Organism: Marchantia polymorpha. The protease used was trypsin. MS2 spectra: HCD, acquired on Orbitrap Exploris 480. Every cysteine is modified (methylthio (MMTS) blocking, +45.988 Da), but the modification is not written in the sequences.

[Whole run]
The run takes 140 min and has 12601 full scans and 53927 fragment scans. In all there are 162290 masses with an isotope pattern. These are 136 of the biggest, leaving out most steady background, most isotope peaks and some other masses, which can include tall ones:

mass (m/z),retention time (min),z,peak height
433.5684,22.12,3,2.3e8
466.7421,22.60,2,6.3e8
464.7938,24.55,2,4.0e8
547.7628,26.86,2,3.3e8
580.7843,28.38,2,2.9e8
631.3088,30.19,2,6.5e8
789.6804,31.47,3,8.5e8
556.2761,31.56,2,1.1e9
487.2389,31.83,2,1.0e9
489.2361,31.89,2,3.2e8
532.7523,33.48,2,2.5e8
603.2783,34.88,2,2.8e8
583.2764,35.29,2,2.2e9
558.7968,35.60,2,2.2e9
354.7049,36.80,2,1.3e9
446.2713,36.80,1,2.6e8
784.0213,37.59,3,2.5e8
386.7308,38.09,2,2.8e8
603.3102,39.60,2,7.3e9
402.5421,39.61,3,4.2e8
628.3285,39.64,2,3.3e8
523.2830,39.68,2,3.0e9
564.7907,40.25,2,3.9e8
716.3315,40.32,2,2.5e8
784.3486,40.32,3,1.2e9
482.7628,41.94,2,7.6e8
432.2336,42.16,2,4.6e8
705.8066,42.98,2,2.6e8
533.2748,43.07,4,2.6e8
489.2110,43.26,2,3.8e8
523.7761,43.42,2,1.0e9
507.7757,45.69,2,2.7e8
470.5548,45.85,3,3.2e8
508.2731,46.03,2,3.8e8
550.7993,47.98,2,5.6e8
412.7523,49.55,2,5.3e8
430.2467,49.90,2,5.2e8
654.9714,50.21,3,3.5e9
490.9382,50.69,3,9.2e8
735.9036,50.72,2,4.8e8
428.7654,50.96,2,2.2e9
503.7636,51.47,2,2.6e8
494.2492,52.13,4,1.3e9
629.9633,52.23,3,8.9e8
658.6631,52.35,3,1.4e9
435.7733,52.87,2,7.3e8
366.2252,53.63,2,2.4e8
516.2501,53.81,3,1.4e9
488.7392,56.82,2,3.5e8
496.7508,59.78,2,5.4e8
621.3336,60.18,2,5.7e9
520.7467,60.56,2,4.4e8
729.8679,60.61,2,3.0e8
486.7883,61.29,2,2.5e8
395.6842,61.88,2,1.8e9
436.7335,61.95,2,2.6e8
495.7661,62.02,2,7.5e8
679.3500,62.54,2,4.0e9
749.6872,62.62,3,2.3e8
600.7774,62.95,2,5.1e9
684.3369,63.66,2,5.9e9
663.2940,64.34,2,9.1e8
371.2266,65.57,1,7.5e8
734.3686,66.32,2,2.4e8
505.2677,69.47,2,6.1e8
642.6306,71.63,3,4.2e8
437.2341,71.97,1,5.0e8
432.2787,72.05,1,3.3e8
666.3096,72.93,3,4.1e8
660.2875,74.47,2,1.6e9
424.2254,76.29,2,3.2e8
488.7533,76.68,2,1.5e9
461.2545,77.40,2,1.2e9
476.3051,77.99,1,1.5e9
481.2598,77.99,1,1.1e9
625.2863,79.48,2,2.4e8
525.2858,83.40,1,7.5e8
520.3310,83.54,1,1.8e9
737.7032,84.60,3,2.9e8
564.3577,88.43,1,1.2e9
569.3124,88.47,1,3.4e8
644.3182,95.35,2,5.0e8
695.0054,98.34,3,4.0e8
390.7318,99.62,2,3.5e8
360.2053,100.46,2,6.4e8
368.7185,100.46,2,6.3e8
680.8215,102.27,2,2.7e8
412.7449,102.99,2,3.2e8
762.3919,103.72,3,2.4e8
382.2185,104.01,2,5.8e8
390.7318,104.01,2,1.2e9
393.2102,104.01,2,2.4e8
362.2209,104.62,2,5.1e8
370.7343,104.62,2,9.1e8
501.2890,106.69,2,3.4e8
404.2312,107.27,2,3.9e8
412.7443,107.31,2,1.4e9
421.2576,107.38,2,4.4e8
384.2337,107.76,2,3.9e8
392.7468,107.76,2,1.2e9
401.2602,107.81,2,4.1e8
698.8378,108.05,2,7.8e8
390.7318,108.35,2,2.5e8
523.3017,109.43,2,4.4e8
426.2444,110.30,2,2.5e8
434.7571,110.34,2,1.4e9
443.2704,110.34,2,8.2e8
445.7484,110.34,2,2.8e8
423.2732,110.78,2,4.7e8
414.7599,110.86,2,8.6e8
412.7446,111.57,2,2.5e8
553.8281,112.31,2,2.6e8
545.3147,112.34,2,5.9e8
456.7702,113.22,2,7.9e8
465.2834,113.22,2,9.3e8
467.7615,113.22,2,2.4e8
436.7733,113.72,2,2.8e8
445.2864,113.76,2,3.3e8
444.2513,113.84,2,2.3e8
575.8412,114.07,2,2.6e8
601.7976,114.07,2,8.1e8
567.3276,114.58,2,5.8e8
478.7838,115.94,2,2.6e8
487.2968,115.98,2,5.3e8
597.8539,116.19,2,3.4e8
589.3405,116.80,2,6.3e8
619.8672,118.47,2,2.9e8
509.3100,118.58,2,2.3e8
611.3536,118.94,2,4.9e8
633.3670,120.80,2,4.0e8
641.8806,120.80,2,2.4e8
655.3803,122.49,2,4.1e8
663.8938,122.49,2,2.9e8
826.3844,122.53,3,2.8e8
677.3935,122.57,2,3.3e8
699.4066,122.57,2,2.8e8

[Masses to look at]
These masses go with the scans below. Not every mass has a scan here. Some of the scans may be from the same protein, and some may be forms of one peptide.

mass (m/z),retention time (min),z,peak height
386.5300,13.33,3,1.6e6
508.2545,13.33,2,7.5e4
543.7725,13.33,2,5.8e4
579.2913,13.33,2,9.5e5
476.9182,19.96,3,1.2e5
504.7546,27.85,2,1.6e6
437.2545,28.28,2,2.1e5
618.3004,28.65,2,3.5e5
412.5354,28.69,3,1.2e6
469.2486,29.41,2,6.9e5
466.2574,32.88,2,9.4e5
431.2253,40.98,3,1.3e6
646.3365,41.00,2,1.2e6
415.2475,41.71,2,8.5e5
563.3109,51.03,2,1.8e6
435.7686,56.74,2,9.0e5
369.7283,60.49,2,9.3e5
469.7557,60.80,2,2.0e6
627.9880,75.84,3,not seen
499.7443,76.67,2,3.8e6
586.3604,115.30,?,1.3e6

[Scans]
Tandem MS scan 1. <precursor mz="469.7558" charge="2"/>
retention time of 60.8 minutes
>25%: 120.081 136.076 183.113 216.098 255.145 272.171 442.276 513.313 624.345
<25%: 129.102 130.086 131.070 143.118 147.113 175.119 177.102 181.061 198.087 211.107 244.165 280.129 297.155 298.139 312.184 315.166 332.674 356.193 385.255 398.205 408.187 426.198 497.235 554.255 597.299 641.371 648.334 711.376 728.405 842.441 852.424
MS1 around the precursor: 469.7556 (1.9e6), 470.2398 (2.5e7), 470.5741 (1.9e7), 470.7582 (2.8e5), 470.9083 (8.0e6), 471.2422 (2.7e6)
Likeliest peptide: (-17.03)-QVSQAGLPR, probability 99%
Source protein: Photosystem I reaction center subunit V, chloroplastic (AXG93_698s1270, A0A176VEM1)
Marked peaks:
513.31	y5
442.28	y4
272.17	y2
216.10	int. SQ
624.35	y6-NH3
255.15	y2-NH3
183.11	a2
175.12	y1
198.09	int. SQ-H2O
298.14	b3
497.24	b5
426.20	b4
211.11	b2
408.19	b4-H2O
297.16	int. VSQ-H2O
641.37	y6
385.26	y3
728.41	y7
315.17	int. VSQ
711.38	y7-NH3
356.19	y7-NH3++
280.13	b3-H2O
554.26	b6
398.21	a4

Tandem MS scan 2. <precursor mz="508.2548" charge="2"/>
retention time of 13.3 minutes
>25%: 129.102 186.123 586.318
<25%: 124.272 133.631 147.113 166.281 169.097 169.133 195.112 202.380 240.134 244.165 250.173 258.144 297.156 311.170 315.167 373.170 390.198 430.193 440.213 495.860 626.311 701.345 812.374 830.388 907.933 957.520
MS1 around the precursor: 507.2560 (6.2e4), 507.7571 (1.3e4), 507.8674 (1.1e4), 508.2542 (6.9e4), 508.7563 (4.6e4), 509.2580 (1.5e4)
Likeliest peptide: GKEDPVNEK, probability 99%
Source protein: Sugar phosphate transporter domain-containing protein (Mp_3g23580, A0AAF6B413)
Marked peaks:
129.10	y1-H2O
586.32	y5
186.12	b2
830.39	y7
701.35	y6
390.20	y3
147.11	y1
297.16	b3-H2O
430.19	b4
169.10	b2-NH3
812.37	y7-H2O
440.21	int. PVNE
373.17	y3-NH3
258.14	y2-H2O
315.17	b3
626.31	b6
311.17	int. PVN

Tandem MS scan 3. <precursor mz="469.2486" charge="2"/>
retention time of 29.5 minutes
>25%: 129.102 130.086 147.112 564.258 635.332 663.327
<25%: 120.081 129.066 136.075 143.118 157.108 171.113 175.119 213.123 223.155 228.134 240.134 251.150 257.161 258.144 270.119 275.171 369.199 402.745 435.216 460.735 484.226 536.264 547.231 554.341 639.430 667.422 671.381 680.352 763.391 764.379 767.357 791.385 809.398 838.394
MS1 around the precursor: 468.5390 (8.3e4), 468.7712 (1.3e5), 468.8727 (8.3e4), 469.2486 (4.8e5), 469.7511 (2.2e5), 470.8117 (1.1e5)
Likeliest peptide: RFMEVQK, probability 95%
Source protein: Ribosomal protein (Mp_1g07500, A0AAF6AMK8)
Marked peaks:
564.26	b4
129.10	y1-H2O
663.33	b5
130.09	y1-NH3
147.11	y1
635.33	a5
258.14	y2-NH3
791.39	b6
763.39	a6
536.26	a4
460.74	parent-NH3++
435.22	b3
257.16	y2-H2O
547.23	b4-NH3
275.17	y2
120.08	immonium F
228.13	int. VQ

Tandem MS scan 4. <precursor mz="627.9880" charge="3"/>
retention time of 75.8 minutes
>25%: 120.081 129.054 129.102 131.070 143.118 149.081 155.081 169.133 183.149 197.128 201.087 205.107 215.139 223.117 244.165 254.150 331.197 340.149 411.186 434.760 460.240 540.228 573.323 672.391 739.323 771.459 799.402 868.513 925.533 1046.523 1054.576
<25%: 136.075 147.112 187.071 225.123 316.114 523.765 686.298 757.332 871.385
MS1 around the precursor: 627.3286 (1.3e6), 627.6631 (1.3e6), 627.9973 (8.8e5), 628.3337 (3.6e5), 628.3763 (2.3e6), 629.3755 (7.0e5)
Likeliest peptide: EIDAEQAAEGPVVIESPK, probability 99%
Source protein: Ribosomal protein (Mp_1g07500, A0AAF6AMK8)
Marked peaks:
672.39	y6
925.53	y9
129.10	y1-H2O
573.32	y5
197.13	int. PV
215.14	a2
868.51	y8
331.20	y3
244.17	y2
169.13	int. PV-CO
1054.58	y10
340.15	b3-H2O
771.46	y7
155.08	int. GP
201.09	int. AE
411.19	b4-H2O
254.15	int. GPV
540.23	b5-H2O
739.32	b7-H2O
434.76	y8++
460.24	y4
316.11	int. DAE
147.11	y1
686.30	b6
757.33	b7
225.12	b2-H2O
187.07	int. DA

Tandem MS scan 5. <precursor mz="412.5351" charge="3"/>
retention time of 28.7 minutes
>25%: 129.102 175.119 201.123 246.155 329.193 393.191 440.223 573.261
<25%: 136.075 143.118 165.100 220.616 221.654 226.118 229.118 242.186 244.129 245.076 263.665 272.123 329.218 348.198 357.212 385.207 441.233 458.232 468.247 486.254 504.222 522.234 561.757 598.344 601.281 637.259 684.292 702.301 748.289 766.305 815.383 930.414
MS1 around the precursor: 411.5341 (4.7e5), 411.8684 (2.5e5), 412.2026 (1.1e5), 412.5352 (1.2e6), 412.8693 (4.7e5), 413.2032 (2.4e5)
Likeliest peptide: IKDIEDEM(+15.99)AR, probability 99%
Source protein: OBG-type G domain-containing protein (AXG93_3271s1090, A0A176VQN8)
Marked peaks:
246.16	y2
573.26	y5-CH4SO
175.12	y1
393.19	y3
329.19	y3-CH4SO
357.21	b3
637.26	y5
458.23	y4-CH4SO
522.23	y4
702.30	y6-CH4SO
504.22	y4-H2O
329.22	a3
930.41	y8-CH4SO
486.25	int. KDIE
748.29	y6-H2O
242.19	b2
766.31	y6
561.76	y9++
815.38	y7-CH4SO

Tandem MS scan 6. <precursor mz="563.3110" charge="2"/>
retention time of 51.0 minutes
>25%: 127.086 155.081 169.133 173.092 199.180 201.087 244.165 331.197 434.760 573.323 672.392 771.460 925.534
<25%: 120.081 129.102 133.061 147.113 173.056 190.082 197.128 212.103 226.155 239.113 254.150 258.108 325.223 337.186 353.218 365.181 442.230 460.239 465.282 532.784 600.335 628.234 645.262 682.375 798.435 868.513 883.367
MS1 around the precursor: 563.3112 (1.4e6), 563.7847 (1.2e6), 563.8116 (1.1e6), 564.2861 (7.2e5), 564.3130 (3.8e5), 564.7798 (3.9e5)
Against scan 4, this peptide measures about 756.33 Da lighter. Recurring here: scan 4's y3, y4, y5, y6, y7, y8, y8++ and y9.
Likeliest peptide: AEGPVVIESPK, probability 99%
Source protein: Ribosomal protein (Mp_1g07500, A0AAF6AMK8)
Marked peaks:
672.39	y6
173.09	a2
925.53	y9
573.32	y5
155.08	int. GP
201.09	b2
771.46	y7
244.17	y2
331.20	y3
169.13	int. PV-CO
127.09	int. GP-CO
434.76	y8++
460.24	y4
254.15	int. GPV
868.51	y8
197.13	int. PV
226.16	y2-H2O
258.11	b3
353.22	int. GPVV
129.10	y1-H2O
442.23	y4-H2O
147.11	y1

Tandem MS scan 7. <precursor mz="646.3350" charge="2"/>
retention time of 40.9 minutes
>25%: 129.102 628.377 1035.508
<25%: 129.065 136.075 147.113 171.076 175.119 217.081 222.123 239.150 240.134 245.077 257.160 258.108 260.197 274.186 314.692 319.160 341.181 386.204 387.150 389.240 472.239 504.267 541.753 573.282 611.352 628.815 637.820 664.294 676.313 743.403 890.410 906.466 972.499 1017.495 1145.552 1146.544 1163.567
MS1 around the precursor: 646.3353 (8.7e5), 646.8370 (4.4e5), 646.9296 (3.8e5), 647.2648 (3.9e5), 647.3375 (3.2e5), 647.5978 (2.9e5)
Likeliest peptide: KQEYDPATAIR, probability 99%
Source protein: Ribosomal protein (Mp_1g07500, A0AAF6AMK8)
Marked peaks:
628.38	y6
1035.51	y9
1163.57	y10
906.47	y8
240.13	b2-NH3
175.12	y1
743.40	y7
664.29	b5
1146.54	y10-NH3
239.15	b2-H2O
258.11	int. QE
257.16	b2
637.82	parent-NH3++
573.28	y10-H2O++
136.08	immonium Y
386.20	b3
611.35	y6-NH3
1017.50	y9-H2O
314.69	y6++
341.18	int. PATA
1145.55	y10-H2O

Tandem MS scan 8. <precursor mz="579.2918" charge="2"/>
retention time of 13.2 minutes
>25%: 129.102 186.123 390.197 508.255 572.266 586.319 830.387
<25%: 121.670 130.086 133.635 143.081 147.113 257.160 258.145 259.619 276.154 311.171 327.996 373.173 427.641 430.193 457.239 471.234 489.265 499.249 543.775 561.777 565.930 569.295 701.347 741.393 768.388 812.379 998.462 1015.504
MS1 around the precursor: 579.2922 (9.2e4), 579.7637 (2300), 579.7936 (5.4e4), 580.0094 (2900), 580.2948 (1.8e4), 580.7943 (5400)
Against scan 2, the neutral mass is about 142.07 Da heavier. The two peak together, so the shorter may have broken off the longer in the ion source. Recurring here: that scan's y1, y3, y5, y6 and y7. Moved by the same mass: that scan's b3 to 457.24 (b5 here), b4 to 572.27 (b6 here), b6 to 768.39 (b8 here).
Likeliest peptide: AAGKEDPVNEK, probability 99%
Source protein: Sugar phosphate transporter domain-containing protein (Mp_3g23580, A0AAF6B413)
Marked peaks:
129.10	y1-H2O
586.32	y5
186.12	int. GK
830.39	y7
572.27	b6
390.20	y3
508.26	y9++
1015.50	y9
143.08	b2
147.11	y1
258.15	y2-H2O
768.39	b8
543.78	y10++
276.15	y2
130.09	y1-NH3
701.35	y6
373.17	y3-NH3
430.19	int. GKED
311.17	b4-NH3
569.30	y5-NH3
489.27	y4
257.16	int. AGK
812.38	y7-H2O
499.25	y9-H2O++
471.23	y8-NH3++
457.24	b5

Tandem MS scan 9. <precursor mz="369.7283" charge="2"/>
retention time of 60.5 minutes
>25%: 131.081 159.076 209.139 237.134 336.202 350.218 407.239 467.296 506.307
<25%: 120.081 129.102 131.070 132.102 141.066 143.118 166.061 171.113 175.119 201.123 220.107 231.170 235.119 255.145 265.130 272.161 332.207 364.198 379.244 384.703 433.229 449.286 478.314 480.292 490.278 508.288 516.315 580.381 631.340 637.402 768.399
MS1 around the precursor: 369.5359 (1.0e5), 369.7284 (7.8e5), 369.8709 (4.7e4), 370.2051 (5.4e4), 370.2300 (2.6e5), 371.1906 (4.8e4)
Likeliest peptide: TGIVHVL, probability 98%
Source protein: Ribosomal protein (Mp_1g07500, A0AAF6AMK8)
Marked peaks:
407.24	int. GIVH
131.08	a2
350.22	y3-H2O
159.08	b2
336.20	int. VHV
467.30	y4
637.40	y6
449.29	y4-H2O
508.29	b5
272.16	b3
141.07	b2-H2O
132.10	y1
580.38	y5
480.29	a5
231.17	y2
490.28	b5-H2O

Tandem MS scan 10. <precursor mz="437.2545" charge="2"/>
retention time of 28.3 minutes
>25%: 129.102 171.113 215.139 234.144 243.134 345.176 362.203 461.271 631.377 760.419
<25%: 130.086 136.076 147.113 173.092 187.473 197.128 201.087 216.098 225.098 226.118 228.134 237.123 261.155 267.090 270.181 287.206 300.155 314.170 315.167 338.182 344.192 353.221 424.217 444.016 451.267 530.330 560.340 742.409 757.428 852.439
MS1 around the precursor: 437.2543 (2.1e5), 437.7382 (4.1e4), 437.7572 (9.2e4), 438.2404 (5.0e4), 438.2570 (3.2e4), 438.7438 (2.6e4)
Likeliest peptide: IEAVVQSK, probability 99%
Source protein: Probable voltage-gated potassium channel subunit beta (AXG93_4102s1030, A0A176VXZ8)
Marked peaks:
631.38	y6
215.14	a2
461.27	y4
243.13	b2
760.42	y7
129.10	y1-H2O
362.20	y3
171.11	int. AV
345.18	y3-NH3
234.14	y2
300.16	int. EAV
344.19	y3-H2O
228.13	int. VQ
201.09	int. EA
560.34	y5
130.09	y1-NH3
147.11	y1
742.41	y7-H2O
314.17	b3
270.18	int. AVV
315.17	int. VQS
216.10	int. QS
173.09	int. EA-CO

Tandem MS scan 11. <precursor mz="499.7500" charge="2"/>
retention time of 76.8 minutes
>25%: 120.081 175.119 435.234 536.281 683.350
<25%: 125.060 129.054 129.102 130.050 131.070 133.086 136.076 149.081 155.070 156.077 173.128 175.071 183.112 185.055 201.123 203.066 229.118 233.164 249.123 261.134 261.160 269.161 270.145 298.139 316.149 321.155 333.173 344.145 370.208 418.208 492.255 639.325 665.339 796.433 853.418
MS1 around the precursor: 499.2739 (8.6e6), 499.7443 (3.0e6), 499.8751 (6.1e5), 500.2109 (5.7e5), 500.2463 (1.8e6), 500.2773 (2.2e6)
Likeliest peptide: DSLFTPYR, probability 99%
Source protein: RNA helicase (AXG93_1200s1790, A0A176WJI7)
Marked peaks:
683.35	y5
536.28	y4
435.23	y3
120.08	immonium F
175.12	y1
298.14	b3-H2O
418.21	y3-NH3
175.07	a2
203.07	b2
665.34	y5-H2O
796.43	y6
233.16	int. LF-CO
136.08	immonium Y
316.15	b3
173.13	int. SL-CO
185.06	b2-H2O
201.12	int. SL
321.16	y2-NH3
183.11	int. SL-H2O
249.12	int. FT
261.16	int. LF
333.17	y5-H2O++

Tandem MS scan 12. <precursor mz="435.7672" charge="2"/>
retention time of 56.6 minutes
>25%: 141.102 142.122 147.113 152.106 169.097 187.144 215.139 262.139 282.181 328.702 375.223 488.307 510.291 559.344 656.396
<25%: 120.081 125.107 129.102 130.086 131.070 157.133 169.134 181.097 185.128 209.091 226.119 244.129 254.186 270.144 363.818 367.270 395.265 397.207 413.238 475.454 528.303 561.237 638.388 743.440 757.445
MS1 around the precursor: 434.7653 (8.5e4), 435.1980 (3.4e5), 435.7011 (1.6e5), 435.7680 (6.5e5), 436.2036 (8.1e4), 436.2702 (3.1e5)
Likeliest peptide: LTPAILDK, probability 99%
Source protein: Probable voltage-gated potassium channel subunit beta (AXG93_4102s1030, A0A176VXZ8)
Marked peaks:
656.40	y6
187.14	a2
328.70	y6++
169.10	int. PA
282.18	int. PAI
559.34	y5
375.22	y3
215.14	b2
488.31	y4
262.14	y2
147.11	y1
510.29	int. PAILD
141.10	int. PA-CO
130.09	y1-NH3
129.10	y1-H2O
395.27	int. PAIL
185.13	int. AI
757.45	y7
244.13	y2-H2O
638.39	y6-H2O
270.14	int. TPA
413.24	int. AILD
157.13	int. AI-CO

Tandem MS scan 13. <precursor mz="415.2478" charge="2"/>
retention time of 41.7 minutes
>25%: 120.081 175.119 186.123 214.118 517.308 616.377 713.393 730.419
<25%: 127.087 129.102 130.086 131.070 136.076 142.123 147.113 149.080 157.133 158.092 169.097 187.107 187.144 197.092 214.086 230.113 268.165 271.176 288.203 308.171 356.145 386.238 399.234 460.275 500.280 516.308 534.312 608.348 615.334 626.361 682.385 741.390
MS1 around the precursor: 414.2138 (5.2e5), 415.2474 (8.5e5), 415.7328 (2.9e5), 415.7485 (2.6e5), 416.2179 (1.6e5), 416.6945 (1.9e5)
Likeliest peptide: VNVTQLR, probability 98%
Source protein: Ribosomal protein (Mp_1g07500, A0AAF6AMK8)
Marked peaks:
616.38	y5
517.31	y4
730.42	y6
214.12	b2
713.39	y6-NH3
175.12	y1
186.12	a2
197.09	b2-NH3
288.20	y2
158.09	y1-NH3
271.18	y2-NH3
230.11	int. TQ
399.23	y3-NH3
500.28	y4-NH3

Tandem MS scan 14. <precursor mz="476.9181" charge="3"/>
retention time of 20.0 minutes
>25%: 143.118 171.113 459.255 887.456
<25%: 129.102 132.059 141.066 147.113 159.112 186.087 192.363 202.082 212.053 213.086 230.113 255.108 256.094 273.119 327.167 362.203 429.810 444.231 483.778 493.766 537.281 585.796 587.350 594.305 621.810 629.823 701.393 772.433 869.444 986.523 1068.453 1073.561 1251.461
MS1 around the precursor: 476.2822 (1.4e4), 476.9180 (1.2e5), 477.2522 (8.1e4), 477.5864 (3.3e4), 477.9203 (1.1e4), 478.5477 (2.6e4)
Likeliest peptide: AVANSVDANKPSGAK, probability 99%
Source protein: Ribosomal protein (Mp_1g07500, A0AAF6AMK8)
Marked peaks:
143.12	a2
887.46	y9
459.26	y5
171.11	b2
186.09	int. AN
273.12	int. ANS
255.11	int. ANS-H2O
129.10	y1-H2O
986.52	y10
537.28	y11++
629.82	y13++
701.39	y7
594.31	y12++
444.23	y9++
587.35	y6
869.44	y9-H2O
772.43	y8
147.11	y1
1073.56	y11
493.77	y10++
202.08	int. NS
362.20	y4
585.80	y12-NH3++

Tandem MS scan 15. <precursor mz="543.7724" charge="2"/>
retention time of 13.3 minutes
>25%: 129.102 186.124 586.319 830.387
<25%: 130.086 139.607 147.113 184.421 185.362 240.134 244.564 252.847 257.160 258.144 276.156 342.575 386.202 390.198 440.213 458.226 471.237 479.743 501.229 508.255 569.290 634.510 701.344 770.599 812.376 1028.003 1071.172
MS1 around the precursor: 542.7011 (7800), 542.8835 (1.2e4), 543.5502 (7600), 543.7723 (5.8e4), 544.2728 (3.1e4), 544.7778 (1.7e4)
Compared with scan 2, the neutral mass is about 71.04 Da heavier. The two peak together, so the shorter may have broken off the longer in the ion source. The peaks in common include that scan's y1, y3, y5, y6 and y7. Shifted by that mass: scan 2's b2 to 257.16 (b3 here), b3 to 386.20 (b4 here), b4 to 501.23 (b5 here).
Likeliest peptide: AGKEDPVNEK, probability 99%
Source protein: Sugar phosphate transporter domain-containing protein (Mp_3g23580, A0AAF6B413)
Marked peaks:
129.10	y1-H2O
586.32	y5
830.39	y7
186.12	int. GK
390.20	y3
501.23	b5
508.26	y9++
147.11	y1
701.34	y6
130.09	y1-NH3
479.74	y8++
812.38	y7-H2O
386.20	b4
569.29	y5-NH3
440.21	int. PVNE
258.14	y2-H2O
257.16	b3
276.16	y2
240.13	b3-NH3

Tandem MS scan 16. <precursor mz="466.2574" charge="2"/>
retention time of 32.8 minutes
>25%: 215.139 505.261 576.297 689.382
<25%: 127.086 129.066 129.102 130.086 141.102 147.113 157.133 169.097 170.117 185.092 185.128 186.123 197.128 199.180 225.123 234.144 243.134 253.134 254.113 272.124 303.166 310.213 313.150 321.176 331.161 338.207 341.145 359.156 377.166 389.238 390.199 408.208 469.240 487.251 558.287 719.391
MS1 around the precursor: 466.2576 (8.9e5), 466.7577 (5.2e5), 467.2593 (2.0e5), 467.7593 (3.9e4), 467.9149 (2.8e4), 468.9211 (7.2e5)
Likeliest peptide: EILAPSSSK, probability 99%
Source protein: OBG-type G domain-containing protein (AXG93_3271s1090, A0A176VQN8)
Marked peaks:
505.26	y5
215.14	a2
576.30	y6
689.38	y7
338.21	b3-H2O
253.13	y5++
243.13	b2
321.18	y3
408.21	y4
487.25	y5-H2O
147.11	y1
129.10	y1-H2O
234.14	y2
225.12	b2-H2O
157.13	int. LA-CO
185.13	int. LA
254.11	int. PSS-H2O
185.09	int. PS
359.16	int. PSSS
141.10	int. AP-CO
130.09	y1-NH3
169.10	int. AP
390.20	y4-H2O
558.29	y6-H2O
272.12	int. PSS
303.17	y3-H2O

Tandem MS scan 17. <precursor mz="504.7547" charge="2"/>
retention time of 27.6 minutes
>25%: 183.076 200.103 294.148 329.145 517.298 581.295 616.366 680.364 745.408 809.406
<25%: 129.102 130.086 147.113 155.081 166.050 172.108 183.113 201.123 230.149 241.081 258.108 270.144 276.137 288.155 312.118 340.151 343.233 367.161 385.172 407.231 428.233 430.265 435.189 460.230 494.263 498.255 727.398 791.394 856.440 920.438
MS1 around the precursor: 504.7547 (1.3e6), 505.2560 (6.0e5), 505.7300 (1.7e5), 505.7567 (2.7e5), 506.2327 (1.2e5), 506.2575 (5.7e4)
Likeliest peptide: AQEVSSLM(+15.99)K, probability 99%
Source protein: Photosystem I reaction center subunit V, chloroplastic (AXG93_698s1270, A0A176VEM1)
Marked peaks:
200.10	b2
183.08	b2-NH3
745.41	y7-CH4SO
581.30	y5
809.41	y7
294.15	y2
517.30	y5-CH4SO
680.36	y6
616.37	y6-CH4SO
329.15	b3
494.26	y4
920.44	y8-NH3
129.10	y1-H2O
460.23	y8-H2O++
230.15	y2-CH4SO
791.39	y7-H2O
147.11	y1
172.11	a2
430.27	y4-CH4SO
407.23	y3
312.12	b3-NH3
201.12	int. SL
270.14	int. SSL-H2O
343.23	y3-CH4SO
130.09	y1-NH3
258.11	int. QE
183.11	int. SL-H2O
288.16	int. SSL
435.19	int. SSLM(+15.99)
276.14	y2-H2O

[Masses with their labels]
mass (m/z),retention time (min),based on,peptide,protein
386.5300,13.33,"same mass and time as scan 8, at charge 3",AAGKEDPVNEK,Sugar phosphate transporter domain-containing protein (A0AAF6B413)
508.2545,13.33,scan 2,GKEDPVNEK,Sugar phosphate transporter domain-containing protein (A0AAF6B413)
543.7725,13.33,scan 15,AGKEDPVNEK,Sugar phosphate transporter domain-containing protein (A0AAF6B413)
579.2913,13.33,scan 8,AAGKEDPVNEK,Sugar phosphate transporter domain-containing protein (A0AAF6B413)
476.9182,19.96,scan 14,AVANSVDANKPSGAK,Ribosomal protein (A0AAF6AMK8)
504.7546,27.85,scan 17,AQEVSSLM(+15.99)K,"Photosystem I reaction center subunit V, chloroplastic (A0A176VEM1)"
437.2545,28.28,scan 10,IEAVVQSK,Probable voltage-gated potassium channel subunit beta (A0A176VXZ8)
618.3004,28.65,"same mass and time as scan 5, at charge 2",IKDIEDEM(+15.99)AR,OBG-type G domain-containing protein (A0A176VQN8)
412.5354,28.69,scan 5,IKDIEDEM(+15.99)AR,OBG-type G domain-containing protein (A0A176VQN8)
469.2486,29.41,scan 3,RFMEVQK,Ribosomal protein (A0AAF6AMK8)
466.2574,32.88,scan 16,EILAPSSSK,OBG-type G domain-containing protein (A0A176VQN8)
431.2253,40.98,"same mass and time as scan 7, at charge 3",KQEYDPATAIR,Ribosomal protein (A0AAF6AMK8)
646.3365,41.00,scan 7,KQEYDPATAIR,Ribosomal protein (A0AAF6AMK8)
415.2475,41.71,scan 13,VNVTQLR,Ribosomal protein (A0AAF6AMK8)
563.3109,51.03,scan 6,AEGPVVIESPK,Ribosomal protein (A0AAF6AMK8)
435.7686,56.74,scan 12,LTPAILDK,Probable voltage-gated potassium channel subunit beta (A0A176VXZ8)
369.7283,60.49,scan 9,TGIVHVL,Ribosomal protein (A0AAF6AMK8)
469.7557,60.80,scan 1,(-17.03)-QVSQAGLPR,"Photosystem I reaction center subunit V, chloroplastic (A0A176VEM1)"
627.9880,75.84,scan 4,EIDAEQAAEGPVVIESPK,Ribosomal protein (A0AAF6AMK8)
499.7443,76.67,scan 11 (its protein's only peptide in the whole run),DSLFTPYR,RNA helicase (A0A176WJI7) (rests on one peptide)
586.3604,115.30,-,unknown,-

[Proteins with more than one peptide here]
- Scans 1 and 17: 2 peptides of Photosystem I reaction center subunit V, chloroplastic (AXG93_698s1270, A0A176VEM1). These scans cover residues 147-155 and 169-177 of its 215 residues.
- Scans 2, 8 and 15: 3 peptides of Sugar phosphate transporter domain-containing protein (Mp_3g23580, A0AAF6B413). These scans cover residues 346-356 of its 356 residues.
- Scans 3, 4, 6, 7, 9, 13 and 14: 7 peptides of Ribosomal protein (Mp_1g07500, A0AAF6AMK8). These scans cover residues 63-80, 95-101, 106-116, 256-262, 279-293 and 312-318 of its 325 residues.
- Scans 5 and 16: 2 peptides of OBG-type G domain-containing protein (AXG93_3271s1090, A0A176VQN8). These scans cover residues 8-17 and 41-49 of its 379 residues.
- Scans 10 and 12: 2 peptides of Probable voltage-gated potassium channel subunit beta (AXG93_4102s1030, A0A176VXZ8). These scans cover residues 307-322 of its 330 residues.